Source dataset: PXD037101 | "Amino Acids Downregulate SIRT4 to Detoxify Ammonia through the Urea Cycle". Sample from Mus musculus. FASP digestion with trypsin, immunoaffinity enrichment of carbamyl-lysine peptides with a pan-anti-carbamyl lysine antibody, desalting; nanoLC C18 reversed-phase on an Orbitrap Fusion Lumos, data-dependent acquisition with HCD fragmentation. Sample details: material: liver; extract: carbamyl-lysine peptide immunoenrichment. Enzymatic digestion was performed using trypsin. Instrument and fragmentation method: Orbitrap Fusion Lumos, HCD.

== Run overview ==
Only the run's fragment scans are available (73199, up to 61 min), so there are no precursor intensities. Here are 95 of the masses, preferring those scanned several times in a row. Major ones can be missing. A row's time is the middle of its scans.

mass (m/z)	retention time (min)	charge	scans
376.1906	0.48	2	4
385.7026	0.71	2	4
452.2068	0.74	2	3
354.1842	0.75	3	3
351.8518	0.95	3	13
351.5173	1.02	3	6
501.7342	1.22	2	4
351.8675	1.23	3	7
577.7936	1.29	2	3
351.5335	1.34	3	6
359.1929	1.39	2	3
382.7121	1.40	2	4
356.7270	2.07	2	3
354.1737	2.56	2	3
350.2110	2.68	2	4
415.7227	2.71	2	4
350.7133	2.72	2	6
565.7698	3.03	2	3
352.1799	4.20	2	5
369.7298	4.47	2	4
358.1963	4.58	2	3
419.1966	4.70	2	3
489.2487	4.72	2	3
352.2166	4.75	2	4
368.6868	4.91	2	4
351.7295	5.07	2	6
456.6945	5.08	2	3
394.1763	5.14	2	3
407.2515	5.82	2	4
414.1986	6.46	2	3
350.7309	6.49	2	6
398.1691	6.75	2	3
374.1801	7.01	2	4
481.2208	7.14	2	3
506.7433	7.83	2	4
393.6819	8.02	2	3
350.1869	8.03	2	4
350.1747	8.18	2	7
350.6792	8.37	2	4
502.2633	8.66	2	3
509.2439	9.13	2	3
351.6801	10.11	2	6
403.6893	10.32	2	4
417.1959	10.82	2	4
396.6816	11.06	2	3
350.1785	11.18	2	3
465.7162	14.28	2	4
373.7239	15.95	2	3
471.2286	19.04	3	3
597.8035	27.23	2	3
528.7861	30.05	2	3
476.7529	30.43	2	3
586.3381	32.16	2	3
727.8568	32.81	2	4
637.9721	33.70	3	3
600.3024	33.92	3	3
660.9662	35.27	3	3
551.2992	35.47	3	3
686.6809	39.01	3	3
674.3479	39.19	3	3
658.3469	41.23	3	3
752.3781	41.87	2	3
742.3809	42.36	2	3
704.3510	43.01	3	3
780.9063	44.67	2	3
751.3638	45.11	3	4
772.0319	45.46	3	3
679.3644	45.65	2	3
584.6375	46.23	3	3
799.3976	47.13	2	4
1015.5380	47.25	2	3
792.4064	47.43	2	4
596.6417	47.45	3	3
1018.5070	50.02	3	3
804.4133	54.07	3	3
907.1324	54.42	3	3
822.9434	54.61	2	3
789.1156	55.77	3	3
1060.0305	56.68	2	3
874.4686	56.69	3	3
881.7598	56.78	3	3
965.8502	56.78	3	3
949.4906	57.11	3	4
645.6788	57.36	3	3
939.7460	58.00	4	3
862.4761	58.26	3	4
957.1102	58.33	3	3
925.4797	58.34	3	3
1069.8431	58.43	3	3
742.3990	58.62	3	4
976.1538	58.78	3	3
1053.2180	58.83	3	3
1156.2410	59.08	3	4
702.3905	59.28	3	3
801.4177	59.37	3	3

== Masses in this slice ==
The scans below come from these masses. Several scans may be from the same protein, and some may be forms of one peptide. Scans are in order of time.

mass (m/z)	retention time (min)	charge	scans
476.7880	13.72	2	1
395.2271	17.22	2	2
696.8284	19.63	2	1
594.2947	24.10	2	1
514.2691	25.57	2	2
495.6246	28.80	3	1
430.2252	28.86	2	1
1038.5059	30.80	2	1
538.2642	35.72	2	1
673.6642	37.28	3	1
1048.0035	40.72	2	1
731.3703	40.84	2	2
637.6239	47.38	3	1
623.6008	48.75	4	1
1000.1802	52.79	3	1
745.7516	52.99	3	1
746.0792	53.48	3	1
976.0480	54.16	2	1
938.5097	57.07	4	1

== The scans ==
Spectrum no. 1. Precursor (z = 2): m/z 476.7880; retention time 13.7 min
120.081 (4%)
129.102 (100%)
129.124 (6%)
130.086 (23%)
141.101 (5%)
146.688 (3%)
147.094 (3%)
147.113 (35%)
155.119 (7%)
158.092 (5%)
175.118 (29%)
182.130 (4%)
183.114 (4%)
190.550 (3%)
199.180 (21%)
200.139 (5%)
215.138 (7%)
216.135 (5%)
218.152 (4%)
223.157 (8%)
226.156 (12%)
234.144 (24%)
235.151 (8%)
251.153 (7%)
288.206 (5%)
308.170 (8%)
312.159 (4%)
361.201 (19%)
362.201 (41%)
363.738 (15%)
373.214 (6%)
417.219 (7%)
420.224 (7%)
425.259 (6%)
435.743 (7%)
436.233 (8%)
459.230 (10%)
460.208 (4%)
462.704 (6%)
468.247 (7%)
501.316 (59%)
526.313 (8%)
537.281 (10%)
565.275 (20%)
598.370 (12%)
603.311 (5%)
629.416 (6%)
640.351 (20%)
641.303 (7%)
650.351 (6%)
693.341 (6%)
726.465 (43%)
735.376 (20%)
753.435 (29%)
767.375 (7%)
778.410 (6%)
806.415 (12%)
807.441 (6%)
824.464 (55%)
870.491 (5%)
Interpreted peaks: 175.118 -> y1 +R, 288.206 -> y2 +L, 425.259 -> y3 +H, 526.313 -> y4 +T, 640.351 -> y5 +N, 753.435 -> y6 +L, 824.464 -> y7 +A, 200.139 -> b2 +KA, 158.092 -> y1-17, 807.441 -> y7-17, 182.130 -> b2-18, 183.114 -> b2-17
Call: KALNTHLR
Match confidence: 0.99

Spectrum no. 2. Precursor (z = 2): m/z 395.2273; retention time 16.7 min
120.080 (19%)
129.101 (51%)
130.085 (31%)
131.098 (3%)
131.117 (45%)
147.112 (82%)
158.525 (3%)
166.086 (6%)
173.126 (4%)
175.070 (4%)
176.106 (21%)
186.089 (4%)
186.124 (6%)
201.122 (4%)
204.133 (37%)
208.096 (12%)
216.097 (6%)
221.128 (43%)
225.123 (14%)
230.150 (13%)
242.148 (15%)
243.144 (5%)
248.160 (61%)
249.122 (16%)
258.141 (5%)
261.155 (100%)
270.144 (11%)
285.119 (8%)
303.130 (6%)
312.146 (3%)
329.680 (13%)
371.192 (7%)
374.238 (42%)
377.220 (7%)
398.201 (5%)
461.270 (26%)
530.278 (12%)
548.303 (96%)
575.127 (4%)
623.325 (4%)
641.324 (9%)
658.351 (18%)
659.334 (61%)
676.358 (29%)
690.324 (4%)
Interpreted peaks: 147.112 -> y1 +K, 204.133 -> y2 +G, 261.155 -> y3 +G, 374.238 -> y4 +L, 461.270 -> y5 +S, 548.303 -> y6 +S, 676.358 -> y7 +Q, 242.148 -> b2 +IQ, 129.101 -> y1-18, 130.085 -> y1-17, 186.124 -> y2-18, 243.144 -> y3-18, 658.351 -> y7-18, 659.334 -> y7-17, 329.680 -> y7-18^2, 225.123 -> b2-17, 398.201 -> b4-18, 173.126 -> int. SL-28, 175.070 -> int. SS, 201.122 -> int. SL, 216.097 -> int. QS, 258.141 -> int. SLG, 285.119 -> int. QSS-18, 303.130 -> int. QSS
Call: IQSSLGGK
Match confidence: 0.99

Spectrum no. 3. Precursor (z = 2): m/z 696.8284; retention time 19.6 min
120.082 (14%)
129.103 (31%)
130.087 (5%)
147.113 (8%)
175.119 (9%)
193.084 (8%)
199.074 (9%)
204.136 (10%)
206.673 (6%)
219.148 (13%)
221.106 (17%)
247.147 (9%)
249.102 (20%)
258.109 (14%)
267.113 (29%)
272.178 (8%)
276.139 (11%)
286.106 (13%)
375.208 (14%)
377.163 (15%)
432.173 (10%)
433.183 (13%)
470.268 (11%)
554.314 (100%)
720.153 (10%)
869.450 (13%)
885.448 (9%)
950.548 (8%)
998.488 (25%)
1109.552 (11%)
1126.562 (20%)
Interpreted peaks: 175.119 -> y1 +R, 272.178 -> y2 +P, 554.314 -> y5 +PAN, 869.450 -> y8 +SLD, 998.488 -> y9 +E, 1126.562 -> y10 +Q, 267.113 -> b2 +EH, 1109.552 -> y10-17, 249.102 -> b2-18, 377.163 -> b3-18, 258.109 -> int. QE
Call: EHQESLDPANPR
Match confidence: 0.90

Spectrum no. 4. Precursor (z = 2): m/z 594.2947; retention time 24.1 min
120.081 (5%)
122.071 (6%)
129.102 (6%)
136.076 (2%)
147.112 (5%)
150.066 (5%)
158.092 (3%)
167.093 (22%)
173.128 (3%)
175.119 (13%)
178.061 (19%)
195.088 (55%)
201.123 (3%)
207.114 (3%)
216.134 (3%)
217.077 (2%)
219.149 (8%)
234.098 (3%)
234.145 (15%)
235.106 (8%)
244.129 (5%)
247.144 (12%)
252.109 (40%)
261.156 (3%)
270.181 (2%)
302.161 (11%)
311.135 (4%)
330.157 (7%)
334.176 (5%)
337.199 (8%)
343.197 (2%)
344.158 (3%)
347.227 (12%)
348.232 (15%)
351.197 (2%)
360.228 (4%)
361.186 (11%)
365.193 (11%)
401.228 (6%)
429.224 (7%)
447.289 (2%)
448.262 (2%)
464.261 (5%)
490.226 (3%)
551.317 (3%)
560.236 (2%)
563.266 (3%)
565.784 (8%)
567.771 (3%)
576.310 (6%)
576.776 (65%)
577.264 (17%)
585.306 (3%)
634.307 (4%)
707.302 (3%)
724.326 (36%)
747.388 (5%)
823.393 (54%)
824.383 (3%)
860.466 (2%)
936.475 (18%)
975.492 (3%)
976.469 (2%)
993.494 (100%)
Interpreted peaks: 175.119 -> y1 +R, 361.186 -> y3 +GE, 490.226 -> y4 +E, 724.326 -> y6 +FS, 823.393 -> y7 +V, 936.475 -> y8 +I, 993.494 -> y9 +G, 565.784 -> y10^2 +H, 195.088 -> b2 +GH, 252.109 -> b3 +G, 365.193 -> b4 +I, 464.261 -> b5 +V, 158.092 -> y1-17, 344.158 -> y3-17, 560.236 -> y5-17, 707.302 -> y6-17, 975.492 -> y9-18, 976.469 -> y9-17, 234.098 -> b3-18, 167.093 -> a2, 337.199 -> a4, 207.114 -> int. FS-28, 219.149 -> int. VF-28, 235.106 -> int. FS, 247.144 -> int. VF, 270.181 -> int. GIV, 334.176 -> int. VFS, 360.228 -> int. IVF, 120.081 -> imm F
Call: GHGIVFSEGER
Match confidence: 0.99

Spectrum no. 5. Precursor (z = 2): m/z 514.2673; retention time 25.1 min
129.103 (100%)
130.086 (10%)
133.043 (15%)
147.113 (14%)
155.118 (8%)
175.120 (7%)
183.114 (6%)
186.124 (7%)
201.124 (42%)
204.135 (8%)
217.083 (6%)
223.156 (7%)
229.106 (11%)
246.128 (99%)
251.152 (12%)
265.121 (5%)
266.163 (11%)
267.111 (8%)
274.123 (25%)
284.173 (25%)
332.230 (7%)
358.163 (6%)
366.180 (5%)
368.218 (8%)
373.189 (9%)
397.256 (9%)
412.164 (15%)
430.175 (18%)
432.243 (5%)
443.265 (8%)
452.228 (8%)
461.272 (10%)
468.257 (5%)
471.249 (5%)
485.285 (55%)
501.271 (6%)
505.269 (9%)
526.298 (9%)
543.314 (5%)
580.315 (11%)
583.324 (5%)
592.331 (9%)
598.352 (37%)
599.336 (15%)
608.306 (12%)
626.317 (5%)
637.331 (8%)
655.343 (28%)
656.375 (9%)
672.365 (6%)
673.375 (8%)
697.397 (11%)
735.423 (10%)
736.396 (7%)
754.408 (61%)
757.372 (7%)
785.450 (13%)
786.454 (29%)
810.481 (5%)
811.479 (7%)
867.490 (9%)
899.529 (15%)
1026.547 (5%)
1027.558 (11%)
Interpreted peaks: 147.113 -> y1 +K, 284.173 -> y2 +H, 397.256 -> y3 +L, 526.298 -> y4 +E, 655.343 -> y5 +E, 754.408 -> y6 +V, 867.490 -> y7 +L, 274.123 -> b2 +C[Carbamidomethyl]L, 373.189 -> b3 +V, 129.103 -> y1-18, 130.086 -> y1-17, 266.163 -> y2-18, 637.331 -> y5-18, 736.396 -> y6-18, 133.043 -> a1, 246.128 -> a2, 505.269 -> precursor-18^2, 358.163 -> int. VEE, 471.249 -> int. LVEE
Call: C[Carbamidomethyl]LVEELHK
Match confidence: 0.99
Probable second peptide in the scan: DIKGVSEIVHEGKK (3+, m/z 513.62): 332.230 -> y3, 461.272 -> y4, 697.397 -> y6, 810.481 -> y7

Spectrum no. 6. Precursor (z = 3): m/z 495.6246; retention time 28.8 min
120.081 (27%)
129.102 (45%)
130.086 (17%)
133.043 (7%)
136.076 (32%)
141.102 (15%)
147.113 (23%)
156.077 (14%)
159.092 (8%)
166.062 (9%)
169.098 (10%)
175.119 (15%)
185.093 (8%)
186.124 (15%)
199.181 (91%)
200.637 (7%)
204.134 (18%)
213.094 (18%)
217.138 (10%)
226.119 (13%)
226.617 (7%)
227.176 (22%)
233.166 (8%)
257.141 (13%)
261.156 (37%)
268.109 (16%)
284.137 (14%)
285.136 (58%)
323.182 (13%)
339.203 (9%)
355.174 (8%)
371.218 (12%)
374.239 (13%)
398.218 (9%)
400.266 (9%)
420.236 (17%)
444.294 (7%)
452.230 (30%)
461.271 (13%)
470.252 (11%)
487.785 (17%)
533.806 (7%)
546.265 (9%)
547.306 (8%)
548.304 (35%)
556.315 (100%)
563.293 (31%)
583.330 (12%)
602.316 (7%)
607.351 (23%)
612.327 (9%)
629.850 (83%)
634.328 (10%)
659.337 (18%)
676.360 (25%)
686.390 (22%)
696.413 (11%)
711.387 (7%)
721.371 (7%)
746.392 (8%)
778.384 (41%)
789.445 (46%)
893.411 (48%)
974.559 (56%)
Compared with scan 2, this peptide measures about 695.41 Da heavier. The peaks in common include scan 2's y1, y2, y3, y5, y6 and y7.
Interpreted peaks: 147.113 -> y1 +K, 204.134 -> y2 +G, 261.156 -> y3 +G, 461.271 -> y5 +SL, 548.304 -> y6 +S, 676.360 -> y7 +Q, 789.445 -> y8 +I, 974.559 -> y9 +K[Carbamidomethyl], 487.785 -> y9^2, 629.850 -> y11^2 +FH, 420.236 -> y11^3, 686.390 -> y12^2 +I, 227.176 -> b2 +LI, 696.413 -> b5 +FHK[Carbamidomethyl], 556.315 -> b9^2, 129.102 -> y1-18, 130.086 -> y1-17, 186.124 -> y2-18, 659.337 -> y7-17, 547.306 -> b9-18^2, 199.181 -> a2, 257.141 -> int. FH-28, 285.136 -> int. FH, 323.182 -> int. HK[Carbamidomethyl], 398.218 -> int. IFH, 470.252 -> int. FHK[Carbamidomethyl], 583.330 -> int. IFHK[Carbamidomethyl], 120.081 -> imm F
Call: LIFHK[Carbamidomethyl]IQSSLGGK
Match confidence: 0.90

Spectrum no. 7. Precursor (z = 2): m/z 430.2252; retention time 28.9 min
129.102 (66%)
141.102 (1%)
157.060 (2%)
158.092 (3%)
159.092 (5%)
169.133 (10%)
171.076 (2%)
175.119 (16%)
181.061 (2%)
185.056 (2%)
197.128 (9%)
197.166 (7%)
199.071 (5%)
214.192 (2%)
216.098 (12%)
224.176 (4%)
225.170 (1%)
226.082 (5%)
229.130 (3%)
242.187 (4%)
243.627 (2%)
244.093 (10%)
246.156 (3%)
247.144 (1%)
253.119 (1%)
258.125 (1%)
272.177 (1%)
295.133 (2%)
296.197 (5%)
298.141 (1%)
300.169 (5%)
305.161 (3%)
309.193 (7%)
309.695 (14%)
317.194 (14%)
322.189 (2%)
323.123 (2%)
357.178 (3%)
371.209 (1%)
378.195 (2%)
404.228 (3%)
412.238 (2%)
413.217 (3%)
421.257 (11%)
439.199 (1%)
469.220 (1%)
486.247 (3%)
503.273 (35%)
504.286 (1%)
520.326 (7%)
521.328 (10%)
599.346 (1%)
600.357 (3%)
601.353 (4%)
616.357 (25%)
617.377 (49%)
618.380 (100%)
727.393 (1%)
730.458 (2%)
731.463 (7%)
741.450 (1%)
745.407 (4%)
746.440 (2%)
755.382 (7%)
Interpreted peaks: 175.119 -> y1 +R, 246.156 -> y2 +A, 317.194 -> y3 +A, 503.273 -> y4 +W, 616.357 -> y5 +L, 745.407 -> y6 +E, 244.093 -> b2 +NE, 357.178 -> b3 +L, 158.092 -> y1-17, 229.130 -> y2-17, 300.169 -> y3-17, 486.247 -> y4-17, 243.627 -> y4-17^2, 727.393 -> y6-18, 226.082 -> b2-18, 216.098 -> a2, 371.209 -> int. LWA, 159.092 -> imm W
Call: NELWAAR
Match confidence: 0.99

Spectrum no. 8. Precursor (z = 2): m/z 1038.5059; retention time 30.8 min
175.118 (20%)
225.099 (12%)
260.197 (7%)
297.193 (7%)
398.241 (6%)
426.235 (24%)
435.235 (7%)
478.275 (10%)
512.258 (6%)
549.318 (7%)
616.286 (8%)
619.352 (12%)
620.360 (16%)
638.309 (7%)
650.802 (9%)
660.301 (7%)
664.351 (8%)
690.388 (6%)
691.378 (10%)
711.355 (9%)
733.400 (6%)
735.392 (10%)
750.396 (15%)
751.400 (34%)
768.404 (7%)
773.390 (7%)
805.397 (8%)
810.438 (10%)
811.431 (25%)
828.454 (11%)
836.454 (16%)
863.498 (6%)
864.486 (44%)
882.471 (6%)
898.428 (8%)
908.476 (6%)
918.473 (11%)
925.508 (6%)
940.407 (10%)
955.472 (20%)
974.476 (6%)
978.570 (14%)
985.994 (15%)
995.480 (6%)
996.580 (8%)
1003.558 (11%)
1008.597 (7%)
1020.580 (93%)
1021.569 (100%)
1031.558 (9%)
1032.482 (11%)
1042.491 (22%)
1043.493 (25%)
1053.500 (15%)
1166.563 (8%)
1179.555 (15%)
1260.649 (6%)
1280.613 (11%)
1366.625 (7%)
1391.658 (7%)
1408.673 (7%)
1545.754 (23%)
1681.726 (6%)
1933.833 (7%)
Interpreted peaks: 260.197 -> y2 +IK, 711.355 -> y6, 940.407 -> y8 +ND, 1053.500 -> y9 +I, 1280.613 -> y11 +NI, 1408.673 -> y12 +Q, 1545.754 -> y13 +H, 773.390 -> y13^2, 974.476 -> y16^2 +M[Carbamidomethyl]IT, 512.258 -> b9^2, 1391.658 -> y12-17
Call: GAM[Carbamidomethyl]ITHQNIINDC[Carbamidomethyl]SGFIK
Match confidence: 0.30
Alternatives: [Carbamidomethyl]-GAMITHQNIINDC[Carbamidomethyl]SGFIK (prob. 0.05); another sequence or form (prob. 0.65)

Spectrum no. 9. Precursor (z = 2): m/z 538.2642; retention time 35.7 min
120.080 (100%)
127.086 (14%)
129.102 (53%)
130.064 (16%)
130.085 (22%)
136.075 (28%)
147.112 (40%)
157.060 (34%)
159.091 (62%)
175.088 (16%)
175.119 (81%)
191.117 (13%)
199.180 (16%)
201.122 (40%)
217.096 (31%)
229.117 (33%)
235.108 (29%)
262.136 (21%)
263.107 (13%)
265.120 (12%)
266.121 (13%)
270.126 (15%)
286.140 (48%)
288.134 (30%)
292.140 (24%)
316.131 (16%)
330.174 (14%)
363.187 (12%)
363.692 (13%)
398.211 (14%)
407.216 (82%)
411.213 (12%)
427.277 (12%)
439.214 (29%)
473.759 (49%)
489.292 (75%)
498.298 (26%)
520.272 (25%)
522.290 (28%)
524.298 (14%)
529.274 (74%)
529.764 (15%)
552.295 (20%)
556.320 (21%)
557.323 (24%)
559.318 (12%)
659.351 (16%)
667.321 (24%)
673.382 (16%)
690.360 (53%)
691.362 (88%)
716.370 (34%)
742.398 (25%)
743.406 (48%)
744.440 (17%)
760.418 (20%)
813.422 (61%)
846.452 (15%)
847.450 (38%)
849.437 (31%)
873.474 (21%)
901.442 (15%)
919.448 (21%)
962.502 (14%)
Interpreted peaks: 147.112 -> y1 +K, 262.136 -> y2 +D, 522.290 -> y4 +FL, 659.351 -> y5 +H, 330.174 -> y5^2, 716.370 -> y6 +G, 813.422 -> y7 +P, 407.216 -> y7^2, 129.102 -> y1-18, 130.085 -> y1-17, 398.211 -> y7-18^2, 235.108 -> a2, 292.140 -> int. PGH, 667.321 -> int. PGHFLD, 120.080 -> imm F
Call: FDPGHFLDK
Match confidence: 0.99

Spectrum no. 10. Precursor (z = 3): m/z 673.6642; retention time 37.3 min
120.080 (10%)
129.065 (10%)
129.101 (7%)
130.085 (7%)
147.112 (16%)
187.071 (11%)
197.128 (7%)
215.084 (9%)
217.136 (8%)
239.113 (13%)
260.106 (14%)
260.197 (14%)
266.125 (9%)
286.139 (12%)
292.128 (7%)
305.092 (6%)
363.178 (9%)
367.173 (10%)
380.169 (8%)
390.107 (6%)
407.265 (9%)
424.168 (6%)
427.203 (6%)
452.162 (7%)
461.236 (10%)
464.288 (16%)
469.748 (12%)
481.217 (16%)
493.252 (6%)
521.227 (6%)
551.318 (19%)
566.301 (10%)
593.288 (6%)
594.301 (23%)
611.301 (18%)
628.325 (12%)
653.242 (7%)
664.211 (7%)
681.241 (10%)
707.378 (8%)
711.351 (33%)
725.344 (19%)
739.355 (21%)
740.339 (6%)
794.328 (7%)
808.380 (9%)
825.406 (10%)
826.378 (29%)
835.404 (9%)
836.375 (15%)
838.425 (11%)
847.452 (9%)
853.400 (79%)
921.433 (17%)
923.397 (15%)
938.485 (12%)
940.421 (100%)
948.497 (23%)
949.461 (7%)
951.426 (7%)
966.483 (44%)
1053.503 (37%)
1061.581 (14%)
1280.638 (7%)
Interpreted peaks: 147.112 -> y1 +K, 260.197 -> y2 +I, 407.265 -> y3 +F, 464.288 -> y4 +G, 551.318 -> y5 +S, 711.351 -> y6 +C[Carbamidomethyl], 826.378 -> y7 +D, 940.421 -> y8 +N, 1053.503 -> y9 +I, 1280.638 -> y11 +NI, 129.065 -> b2 +GA, 260.106 -> b3 +M, 611.301 -> b6 +ITH, 739.355 -> b7 +Q, 853.400 -> b8 +N, 427.203 -> b8^2, 966.483 -> b9 +I, 129.101 -> y1-18, 130.085 -> y1-17, 923.397 -> y8-17, 593.288 -> b6-18, 836.375 -> b8-17, 949.461 -> b9-17, 825.406 -> a8, 938.485 -> a9, 239.113 -> int. TH, 266.125 -> int. HQ, 292.128 -> int. SGF, 305.092 -> int. C[Carbamidomethyl]SG, 367.173 -> int. THQ, 380.169 -> int. HQN, 390.107 -> int. NDC[Carbamidomethyl], 452.162 -> int. C[Carbamidomethyl]SGF, 481.217 -> int. THQN, 493.252 -> int. HQNI, 120.080 -> imm F
Call: GAMITHQNIINDC[Carbamidomethyl]SGFIK
Match confidence: 0.99

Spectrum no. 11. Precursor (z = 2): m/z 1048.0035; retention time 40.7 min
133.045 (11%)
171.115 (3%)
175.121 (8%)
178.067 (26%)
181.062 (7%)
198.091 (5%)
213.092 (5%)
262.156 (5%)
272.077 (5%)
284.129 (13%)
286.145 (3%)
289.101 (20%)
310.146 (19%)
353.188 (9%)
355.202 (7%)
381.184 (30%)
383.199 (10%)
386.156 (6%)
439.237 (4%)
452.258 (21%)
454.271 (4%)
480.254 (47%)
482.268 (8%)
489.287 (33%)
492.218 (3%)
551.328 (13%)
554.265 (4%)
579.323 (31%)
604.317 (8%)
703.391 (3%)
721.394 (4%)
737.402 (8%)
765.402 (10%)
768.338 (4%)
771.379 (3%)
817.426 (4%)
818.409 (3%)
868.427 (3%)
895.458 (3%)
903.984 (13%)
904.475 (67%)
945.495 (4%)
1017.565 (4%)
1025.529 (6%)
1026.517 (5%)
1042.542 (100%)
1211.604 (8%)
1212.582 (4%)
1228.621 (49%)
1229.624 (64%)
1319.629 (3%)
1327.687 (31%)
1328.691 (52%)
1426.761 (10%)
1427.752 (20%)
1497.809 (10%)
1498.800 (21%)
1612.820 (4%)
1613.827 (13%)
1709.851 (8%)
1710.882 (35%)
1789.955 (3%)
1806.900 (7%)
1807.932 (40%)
Interpreted peaks: 175.121 -> y1 +R, 262.156 -> y2 +S, 489.287 -> y4 +QV, 604.317 -> y5 +D, 703.391 -> y6 +V, 817.426 -> y7 +N, 945.495 -> y8 +Q, 1042.542 -> y9 +P, 1228.621 -> y10 +W, 1327.687 -> y11 +V, 1426.761 -> y12 +V, 1497.809 -> y13 +A, 1612.820 -> y14 +D, 1709.851 -> y15 +P, 1806.900 -> y16 +P, 903.984 -> y16^2, 289.101 -> b2 +C[Carbamidomethyl]Q, 386.156 -> b3 +P, 768.338 -> b7, 1025.529 -> y9-17, 1211.604 -> y10-17, 895.458 -> y16-17^2, 272.077 -> b2-17, 133.045 -> a1, 284.129 -> int. PDA, 286.145 -> int. DAV, 310.146 -> int. PPD, 381.184 -> int. PPDA, 383.199 -> int. PDAV, 439.237 -> int. PQNV, 480.254 -> int. PPDAV, 482.268 -> int. PDAVV, 554.265 -> int. PQNVD, 579.323 -> int. PPDAVV, 1229.624 -> y10+i
Call: C[Carbamidomethyl]QPPDAVVWPQNVDQVSR
Match confidence: 0.99

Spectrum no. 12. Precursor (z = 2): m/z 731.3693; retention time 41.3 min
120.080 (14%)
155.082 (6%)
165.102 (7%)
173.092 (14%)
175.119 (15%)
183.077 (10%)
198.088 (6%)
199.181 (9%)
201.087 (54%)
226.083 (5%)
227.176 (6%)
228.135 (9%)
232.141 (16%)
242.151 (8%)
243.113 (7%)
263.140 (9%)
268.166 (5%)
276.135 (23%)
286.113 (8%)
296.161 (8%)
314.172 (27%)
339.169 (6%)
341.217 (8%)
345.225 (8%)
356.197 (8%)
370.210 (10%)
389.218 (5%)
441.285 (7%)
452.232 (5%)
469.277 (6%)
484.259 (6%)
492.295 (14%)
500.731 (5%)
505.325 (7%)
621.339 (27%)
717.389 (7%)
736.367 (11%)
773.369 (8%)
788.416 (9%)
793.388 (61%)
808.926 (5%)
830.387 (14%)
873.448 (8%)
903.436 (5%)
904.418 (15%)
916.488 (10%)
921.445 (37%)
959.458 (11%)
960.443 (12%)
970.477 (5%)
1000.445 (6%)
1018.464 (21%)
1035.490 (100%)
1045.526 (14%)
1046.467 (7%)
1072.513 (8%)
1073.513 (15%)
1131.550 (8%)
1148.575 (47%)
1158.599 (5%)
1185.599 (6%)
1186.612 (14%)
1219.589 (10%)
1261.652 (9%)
Interpreted peaks: 175.119 -> y1 +R, 232.141 -> y2 +G, 345.225 -> y3 +L, 492.295 -> y4 +F, 621.339 -> y5 +E, 736.367 -> y6 +D, 793.388 -> y7 +G, 921.445 -> y8 +Q, 1035.490 -> y9 +N, 1148.575 -> y10 +L, 1261.652 -> y11 +L, 201.087 -> b2 +EA, 314.172 -> b3 +L, 903.436 -> y8-18, 904.418 -> y8-17, 1018.464 -> y9-17, 1131.550 -> y10-17, 183.077 -> b2-18, 296.161 -> b3-18, 173.092 -> a2, 199.181 -> int. LL-28, 227.176 -> int. LL, 228.135 -> int. LN, 341.217 -> int. LLN, 356.197 -> int. LNQ, 469.277 -> int. LLNQ, 120.080 -> imm F
Call: EALLNQGDEFLGR
Match confidence: 0.99
Probable second peptide in the scan: FQILEGPPESMGR (2+, m/z 730.86): 276.135 -> b2, 389.218 -> b3, 830.387 -> y8, 1072.513 -> y10, 1185.599 -> y11

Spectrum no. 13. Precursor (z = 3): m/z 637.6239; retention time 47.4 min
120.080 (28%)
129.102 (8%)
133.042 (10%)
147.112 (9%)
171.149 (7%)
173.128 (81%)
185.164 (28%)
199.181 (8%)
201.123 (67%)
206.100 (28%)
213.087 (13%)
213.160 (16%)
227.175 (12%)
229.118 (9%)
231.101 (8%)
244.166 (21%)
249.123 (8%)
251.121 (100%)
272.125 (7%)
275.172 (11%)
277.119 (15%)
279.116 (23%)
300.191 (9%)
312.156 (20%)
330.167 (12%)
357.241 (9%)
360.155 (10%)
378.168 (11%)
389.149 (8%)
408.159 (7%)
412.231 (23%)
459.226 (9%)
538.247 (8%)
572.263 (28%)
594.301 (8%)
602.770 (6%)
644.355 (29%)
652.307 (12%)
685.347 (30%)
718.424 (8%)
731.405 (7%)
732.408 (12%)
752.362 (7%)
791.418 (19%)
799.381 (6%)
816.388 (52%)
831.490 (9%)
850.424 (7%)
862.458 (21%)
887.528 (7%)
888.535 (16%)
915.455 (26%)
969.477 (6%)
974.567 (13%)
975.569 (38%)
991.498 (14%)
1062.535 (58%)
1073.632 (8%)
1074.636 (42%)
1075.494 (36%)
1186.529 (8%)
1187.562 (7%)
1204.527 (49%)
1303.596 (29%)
Interpreted peaks: 147.112 -> y1 +K, 275.172 -> y3 +GA, 412.231 -> y4 +H, 572.263 -> y5 +C[Carbamidomethyl], 685.347 -> y6 +L, 816.388 -> y7 +M, 915.455 -> y8 +V, 1075.494 -> y9 +C[Carbamidomethyl], 538.247 -> y9^2, 1204.527 -> y10 +E, 602.770 -> y10^2, 1303.596 -> y11 +V, 652.307 -> y11^2, 752.362 -> y13^2 +TV, 279.116 -> b2 +MF, 408.159 -> b3 +E, 129.102 -> y1-18, 201.123 -> y2-17, 1186.529 -> y10-18, 251.121 -> a2, 229.118 -> int. VE, 249.123 -> int. FE-28, 277.119 -> int. FE, 300.191 -> int. TVV, 312.156 -> int. ETV-18, 330.167 -> int. ETV, 360.155 -> int. FET-18, 378.168 -> int. FET, 389.149 -> int. VEC[Carbamidomethyl], 120.080 -> imm F, 133.042 -> imm C(cam)
Call: MFETVVEC[Carbamidomethyl]VMLC[Carbamidomethyl]HGAK
Match confidence: 0.99

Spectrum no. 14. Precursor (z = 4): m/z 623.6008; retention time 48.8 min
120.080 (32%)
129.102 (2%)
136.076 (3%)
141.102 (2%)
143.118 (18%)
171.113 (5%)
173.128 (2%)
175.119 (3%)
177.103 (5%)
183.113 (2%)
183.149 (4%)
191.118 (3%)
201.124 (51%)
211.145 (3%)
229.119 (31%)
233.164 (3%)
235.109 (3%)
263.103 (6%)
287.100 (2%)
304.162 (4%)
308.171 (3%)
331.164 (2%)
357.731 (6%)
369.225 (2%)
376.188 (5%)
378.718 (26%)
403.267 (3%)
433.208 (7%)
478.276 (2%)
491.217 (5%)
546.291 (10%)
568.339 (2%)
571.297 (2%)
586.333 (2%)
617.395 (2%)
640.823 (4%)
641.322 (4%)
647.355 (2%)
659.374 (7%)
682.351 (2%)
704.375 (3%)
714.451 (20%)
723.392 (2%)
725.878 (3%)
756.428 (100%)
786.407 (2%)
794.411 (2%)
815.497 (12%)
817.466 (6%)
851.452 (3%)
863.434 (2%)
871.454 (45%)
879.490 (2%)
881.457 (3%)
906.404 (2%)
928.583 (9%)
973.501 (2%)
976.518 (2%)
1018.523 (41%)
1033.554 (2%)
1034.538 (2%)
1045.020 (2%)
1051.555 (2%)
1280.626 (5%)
Interpreted peaks: 403.267 -> y3 +K[Carbamidomethyl]AK, 617.395 -> y5 +TL, 714.451 -> y6 +P, 357.731 -> y6^2, 815.497 -> y7 +T, 928.583 -> y8 +L, 171.113 -> b2 +GI, 478.276 -> b5 +AVH, 704.375 -> b7 +PE, 817.466 -> b8 +L, 1051.555 -> b10 +FS, 725.878 -> b14^2, 129.102 -> y1-18, 201.124 -> y2-17, 1033.554 -> b10-18, 143.118 -> a2, 287.100 -> int. DNG, 308.171 -> int. AVH, 120.080 -> imm F
Call: GIAVHPELFSIDNGLLTPTLK[Carbamidomethyl]AK
Match confidence: 0.70
Alternatives: another sequence or form (prob. 0.30)

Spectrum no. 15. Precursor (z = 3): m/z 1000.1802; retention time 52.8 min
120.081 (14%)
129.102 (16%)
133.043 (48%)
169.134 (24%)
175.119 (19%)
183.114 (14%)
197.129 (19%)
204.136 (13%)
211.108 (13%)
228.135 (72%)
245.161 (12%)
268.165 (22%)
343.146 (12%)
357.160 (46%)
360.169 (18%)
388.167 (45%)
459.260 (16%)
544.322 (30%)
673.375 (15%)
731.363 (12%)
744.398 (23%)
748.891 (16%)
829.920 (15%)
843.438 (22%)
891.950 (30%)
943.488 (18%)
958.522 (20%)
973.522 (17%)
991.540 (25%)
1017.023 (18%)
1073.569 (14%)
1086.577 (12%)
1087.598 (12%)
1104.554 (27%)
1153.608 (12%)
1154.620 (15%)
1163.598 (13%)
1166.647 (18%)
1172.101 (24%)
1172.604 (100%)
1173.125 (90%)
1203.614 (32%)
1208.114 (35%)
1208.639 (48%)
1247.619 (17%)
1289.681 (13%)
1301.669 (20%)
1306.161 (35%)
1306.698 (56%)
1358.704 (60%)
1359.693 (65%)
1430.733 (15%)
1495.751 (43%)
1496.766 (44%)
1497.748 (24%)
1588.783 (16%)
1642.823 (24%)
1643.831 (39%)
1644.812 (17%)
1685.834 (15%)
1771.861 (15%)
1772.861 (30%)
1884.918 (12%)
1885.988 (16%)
Interpreted peaks: 175.119 -> y1 +R, 544.322 -> y4 +QLQ, 673.375 -> y5 +E, 744.398 -> y6 +A, 958.522 -> y8 +TL, 1086.577 -> y9 +Q, 1359.693 -> y12 +GSQ[Deamidated], 1496.766 -> y13 +H, 748.891 -> y13^2, 1643.831 -> y14 +F, 1772.861 -> y15 +E, 943.488 -> y16^2 +L, 1017.023 -> y17^2 +F, 1073.569 -> y18^2 +L, 1172.604 -> y20^2 +PT, 1208.114 -> y21^2 +A, 1306.161 -> y23^2 +PV, 228.135 -> b2 +LN, 388.167 -> b3 +C[Carbamidomethyl], 1163.598 -> b21^2, 211.108 -> b2-17, 1208.639 -> b11-18, 360.169 -> a3, 169.134 -> int. PV-28, 197.129 -> int. PV, 268.165 -> int. PVA, 357.160 -> int. C[Carbamidomethyl]PV, 459.260 -> int. PTLF, 120.081 -> imm F, 133.043 -> imm C(cam)
Call: LNC[Carbamidomethyl]PVAPTLFLEFHGSQ[Deamidated]QTLAEQLQR
Match confidence: 0.70
Alternatives: LNC[Carbamidomethyl]PVAPTLFLEFHGSQQ[Deamidated]TLAEQLQR (prob. 0.10); another sequence or form (prob. 0.20)

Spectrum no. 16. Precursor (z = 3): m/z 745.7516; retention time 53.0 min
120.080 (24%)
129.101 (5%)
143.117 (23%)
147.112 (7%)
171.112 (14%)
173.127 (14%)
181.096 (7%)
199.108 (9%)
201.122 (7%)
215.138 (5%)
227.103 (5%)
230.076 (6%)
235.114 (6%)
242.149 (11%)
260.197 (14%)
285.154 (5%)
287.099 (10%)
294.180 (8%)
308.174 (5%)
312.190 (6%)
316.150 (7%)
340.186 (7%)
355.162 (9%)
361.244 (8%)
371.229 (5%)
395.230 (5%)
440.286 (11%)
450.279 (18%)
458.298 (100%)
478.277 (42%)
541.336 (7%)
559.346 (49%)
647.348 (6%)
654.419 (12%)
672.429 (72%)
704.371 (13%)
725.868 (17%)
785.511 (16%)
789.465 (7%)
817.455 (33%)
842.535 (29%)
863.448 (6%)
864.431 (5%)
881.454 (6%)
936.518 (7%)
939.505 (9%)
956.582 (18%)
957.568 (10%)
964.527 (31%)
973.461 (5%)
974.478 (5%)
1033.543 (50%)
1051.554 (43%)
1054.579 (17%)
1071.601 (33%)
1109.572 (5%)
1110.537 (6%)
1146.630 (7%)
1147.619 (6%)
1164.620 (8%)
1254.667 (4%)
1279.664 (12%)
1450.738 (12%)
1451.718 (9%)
Interpreted peaks: 147.112 -> y1 +K, 260.197 -> y2 +L, 361.244 -> y3 +T, 458.298 -> y4 +P, 559.346 -> y5 +T, 672.429 -> y6 +L, 785.511 -> y7 +L, 842.535 -> y8 +G, 956.582 -> y9 +N, 1071.601 -> y10 +D, 171.112 -> b2 +GI, 242.149 -> b3 +A, 478.277 -> b5 +VH, 704.371 -> b7 +PE, 817.455 -> b8 +L, 964.527 -> b9 +F, 1051.554 -> b10 +S, 1279.664 -> b12 +ID, 1450.738 -> b14 +NG, 725.868 -> b14^2, 129.101 -> y1-18, 440.286 -> y4-18, 541.336 -> y5-18, 654.419 -> y6-18, 1054.579 -> y10-17, 939.505 -> y17-17^2, 1033.543 -> b10-18, 1146.630 -> b11-18, 143.117 -> a2, 450.279 -> a5, 789.465 -> a8, 173.127 -> int. SI-28, 181.096 -> int. TP-18, 199.108 -> int. TP, 201.122 -> int. SI, 215.138 -> int. LT, 227.103 -> int. PE, 230.076 -> int. DN, 285.154 -> int. NGL, 287.099 -> int. DNG, 294.180 -> int. LTP-18, 312.190 -> int. LTP, 316.150 -> int. SID, 340.186 -> int. PEL, 120.080 -> imm F
Call: GIAVHPELFSIDNGLLTPTLK
Match confidence: 0.99

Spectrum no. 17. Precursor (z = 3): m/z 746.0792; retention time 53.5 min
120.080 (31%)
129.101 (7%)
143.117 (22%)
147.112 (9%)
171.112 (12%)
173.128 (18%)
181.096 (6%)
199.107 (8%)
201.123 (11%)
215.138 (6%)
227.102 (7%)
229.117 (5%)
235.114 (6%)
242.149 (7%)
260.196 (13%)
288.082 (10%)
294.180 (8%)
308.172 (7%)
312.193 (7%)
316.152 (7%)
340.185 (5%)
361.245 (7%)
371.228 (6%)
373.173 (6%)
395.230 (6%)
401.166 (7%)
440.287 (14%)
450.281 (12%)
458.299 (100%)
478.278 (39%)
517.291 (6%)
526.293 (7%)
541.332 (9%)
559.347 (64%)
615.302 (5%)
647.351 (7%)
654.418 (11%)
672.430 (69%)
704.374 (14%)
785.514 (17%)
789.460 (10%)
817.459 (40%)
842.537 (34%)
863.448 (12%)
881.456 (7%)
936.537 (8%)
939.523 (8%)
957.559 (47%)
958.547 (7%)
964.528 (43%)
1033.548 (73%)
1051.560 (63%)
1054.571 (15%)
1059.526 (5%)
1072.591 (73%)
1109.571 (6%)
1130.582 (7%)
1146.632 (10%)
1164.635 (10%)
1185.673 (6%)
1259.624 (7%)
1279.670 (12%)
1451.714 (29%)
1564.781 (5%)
Relative to scan 16, this peptide measures about 0.98 Da heavier. The peaks in common include that scan's y1, y2, y3, y4, y5, y6, y7 and y8. Moved by the same mass: scan 16's b14 to 1451.714, y9 to 957.559, y10 to 1072.591.
Interpreted peaks: 147.112 -> y1 +K, 260.196 -> y2 +L, 361.245 -> y3 +T, 458.299 -> y4 +P, 559.347 -> y5 +T, 672.430 -> y6 +L, 785.514 -> y7 +L, 842.537 -> y8 +G, 957.559 -> y9 +N[Deamidated], 1072.591 -> y10 +D, 1185.673 -> y11 +I, 171.112 -> b2 +GI, 242.149 -> b3 +A, 478.278 -> b5 +VH, 704.374 -> b7 +PE, 817.459 -> b8 +L, 964.528 -> b9 +F, 1051.560 -> b10 +S, 1164.635 -> b11 +I, 1279.670 -> b12 +D, 1451.714 -> b14 +N[Deamidated]G, 129.101 -> y1-18, 440.287 -> y4-18, 541.332 -> y5-18, 654.418 -> y6-18, 1054.571 -> y10-18, 1146.632 -> b11-18, 881.456 -> b17-17^2, 143.117 -> a2, 450.281 -> a5, 789.460 -> a8, 936.537 -> a9, 173.128 -> int. SI-28, 181.096 -> int. TP-18, 199.107 -> int. TP, 201.123 -> int. SI, 215.138 -> int. LT, 227.102 -> int. PE, 229.117 -> int. ID, 288.082 -> int. DN[Deamidated]G, 294.180 -> int. LTP-18, 308.172 -> int. AVH, 312.193 -> int. LTP, 316.152 -> int. SID, 340.185 -> int. PEL, 401.166 -> int. IDN[Deamidated]G, 120.080 -> imm F
Call: GIAVHPELFSIDN[Deamidated]GLLTPTLK
Match confidence: 0.99

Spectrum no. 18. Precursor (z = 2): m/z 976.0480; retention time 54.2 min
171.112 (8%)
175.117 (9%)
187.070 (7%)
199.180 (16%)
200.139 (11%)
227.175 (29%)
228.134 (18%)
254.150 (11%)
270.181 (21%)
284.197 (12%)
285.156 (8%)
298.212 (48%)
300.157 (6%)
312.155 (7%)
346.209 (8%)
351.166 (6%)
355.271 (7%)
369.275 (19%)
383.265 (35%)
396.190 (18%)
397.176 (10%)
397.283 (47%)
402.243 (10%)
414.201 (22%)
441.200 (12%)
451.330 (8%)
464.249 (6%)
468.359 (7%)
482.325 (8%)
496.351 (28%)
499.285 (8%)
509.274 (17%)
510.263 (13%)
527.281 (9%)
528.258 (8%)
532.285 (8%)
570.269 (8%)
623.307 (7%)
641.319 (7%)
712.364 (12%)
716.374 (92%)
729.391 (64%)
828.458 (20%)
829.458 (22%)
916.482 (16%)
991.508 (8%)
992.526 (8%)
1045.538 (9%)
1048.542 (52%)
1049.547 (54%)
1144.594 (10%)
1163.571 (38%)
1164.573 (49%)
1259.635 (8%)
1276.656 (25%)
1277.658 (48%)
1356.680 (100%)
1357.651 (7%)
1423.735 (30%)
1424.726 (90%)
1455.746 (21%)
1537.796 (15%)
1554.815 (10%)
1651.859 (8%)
Interpreted peaks: 346.209 -> y3 +AQK, 532.285 -> y4 +W, 716.374 -> y6 +PS, 829.458 -> y7 +L, 916.482 -> y8 +S, 1045.538 -> y9 +E, 1144.594 -> y10 +V, 1259.635 -> y11 +D, 1356.680 -> y12 +P, 1455.746 -> y13 +V, 1554.815 -> y14 +V, 227.175 -> b2 +LI, 298.212 -> b3 +A, 397.283 -> b4 +V, 496.351 -> b5 +V, 1537.796 -> y14-17, 199.180 -> a2, 270.181 -> int. AVV, 284.197 -> int. IAV, 312.155 -> int. VPD, 383.265 -> int. IAVV, 441.200 -> int. PDVE, 570.269 -> int. PSWAQ
Call: LIAVVVPDVESLPSWAQK
Match confidence: 0.99

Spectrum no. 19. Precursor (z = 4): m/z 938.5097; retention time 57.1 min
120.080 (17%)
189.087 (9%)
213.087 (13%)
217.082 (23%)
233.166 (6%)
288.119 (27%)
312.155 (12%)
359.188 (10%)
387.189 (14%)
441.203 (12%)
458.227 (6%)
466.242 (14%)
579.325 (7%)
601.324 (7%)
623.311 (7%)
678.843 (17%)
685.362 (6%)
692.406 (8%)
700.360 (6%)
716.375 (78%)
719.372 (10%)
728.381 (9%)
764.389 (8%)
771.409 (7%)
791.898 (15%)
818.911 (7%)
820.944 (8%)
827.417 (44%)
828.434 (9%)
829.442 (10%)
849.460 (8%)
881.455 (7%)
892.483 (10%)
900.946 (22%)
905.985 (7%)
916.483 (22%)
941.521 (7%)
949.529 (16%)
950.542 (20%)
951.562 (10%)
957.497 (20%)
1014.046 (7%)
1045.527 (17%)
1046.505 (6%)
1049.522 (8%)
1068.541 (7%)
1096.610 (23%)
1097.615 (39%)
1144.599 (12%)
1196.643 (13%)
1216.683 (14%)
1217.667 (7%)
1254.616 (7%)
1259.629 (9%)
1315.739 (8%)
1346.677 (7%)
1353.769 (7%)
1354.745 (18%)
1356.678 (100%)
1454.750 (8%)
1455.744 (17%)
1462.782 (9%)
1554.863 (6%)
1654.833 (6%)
Against scan 18, the neutral mass is about 1799.93 Da heavier. The peaks in common include that scan's y6, y8, y9, y10, y11, y12 and y13.
Interpreted peaks: 716.375 -> y6, 916.483 -> y8 +SL, 1045.527 -> y9 +E, 1144.599 -> y10 +V, 1259.629 -> y11 +D, 1356.678 -> y12 +P, 678.843 -> y12^2, 1455.744 -> y13 +V, 728.381 -> y13^2, 217.082 -> b2 +SE, 288.119 -> b3 +A, 387.189 -> b4 +V, 458.227 -> b5 +A, 685.362 -> b7 +QV, 1068.541 -> b10 +FVH, 1254.616 -> b12 +GE, 1454.750 -> b14 +SL, 791.898 -> b15^2 +Q, 827.417 -> b16^2 +A, 900.946 -> b17^2 +F, 957.497 -> b18^2 +L, 1014.046 -> b19^2 +I, 719.372 -> y13-18^2, 818.911 -> b16-17^2, 189.087 -> a2, 213.087 -> int. PD, 312.155 -> int. VPD, 120.080 -> imm F
Call: SEAVAQVFVHGESLQAFLIAVVVPDVESLPSWAQK
Match confidence: 0.90

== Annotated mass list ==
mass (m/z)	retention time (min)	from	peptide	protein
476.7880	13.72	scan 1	KALNTHLR	Ldhd
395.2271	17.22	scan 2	IQSSLGGK	Acsl1
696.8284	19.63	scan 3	EHQESLDPANPR	Cyp2c23
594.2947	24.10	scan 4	GHGIVFSEGER	Cyp2c23
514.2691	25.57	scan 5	C[Carbamidomethyl]LVEELHK	Cyp2c23
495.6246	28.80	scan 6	LIFHK[Carbamidomethyl]IQSSLGGK	Acsl1
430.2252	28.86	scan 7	NELWAAR	Ldhd
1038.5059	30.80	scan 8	GAM[Carbamidomethyl]ITHQNIINDC[Carbamidomethyl]SGFIK (only a guess)	Acsl1, if the peptide is right
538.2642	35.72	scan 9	FDPGHFLDK	Cyp2c23
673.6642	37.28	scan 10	GAMITHQNIINDC[Carbamidomethyl]SGFIK	Acsl1
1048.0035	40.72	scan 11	C[Carbamidomethyl]QPPDAVVWPQNVDQVSR	Ldhd
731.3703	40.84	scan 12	EALLNQGDEFLGR	Cyp2c23
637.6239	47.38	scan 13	MFETVVEC[Carbamidomethyl]VMLC[Carbamidomethyl]HGAK	Acsl1
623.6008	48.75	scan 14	GIAVHPELFSIDNGLLTPTLK[Carbamidomethyl]AK (uncertain)	Acsl1, if the peptide is right
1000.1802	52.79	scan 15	LNC[Carbamidomethyl]PVAPTLFLEFHGSQ[Deamidated]QTLAEQLQR (uncertain)	Ldhd, if the peptide is right
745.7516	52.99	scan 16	GIAVHPELFSIDNGLLTPTLK	Acsl1
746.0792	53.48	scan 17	GIAVHPELFSIDN[Deamidated]GLLTPTLK	Acsl1
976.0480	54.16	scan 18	LIAVVVPDVESLPSWAQK	Acsl1
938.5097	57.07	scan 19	SEAVAQVFVHGESLQAFLIAVVVPDVESLPSWAQK	Acsl1

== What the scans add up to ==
- Scans 1, 7 and 11: 3 peptides of Probable D-lactate dehydrogenase, mitochondrial (Ldhd, Q7TNG8). These scans cover residues 63-80, 141-148 and 341-347 of its 484 residues. Scan 15 may belong here too.
- Scans 2, 6, 10, 13, 16, 17, 18 and 19: 7 peptides of Long-chain-fatty-acid--CoA ligase 1 (Acsl1, P41216). These scans cover residues 286-303, 326-341, 416-428, 581-615 and 656-676 of its 699 residues. Scans 8 and 14 may belong here too.
- Scans 3, 4, 5, 9 and 12: 5 peptides of Cytochrome P450 2C44 (Cyp2c23, E9Q5K4). These scans cover residues 89-101, 113-123, 155-162, 254-265 and 411-419 of its 494 residues.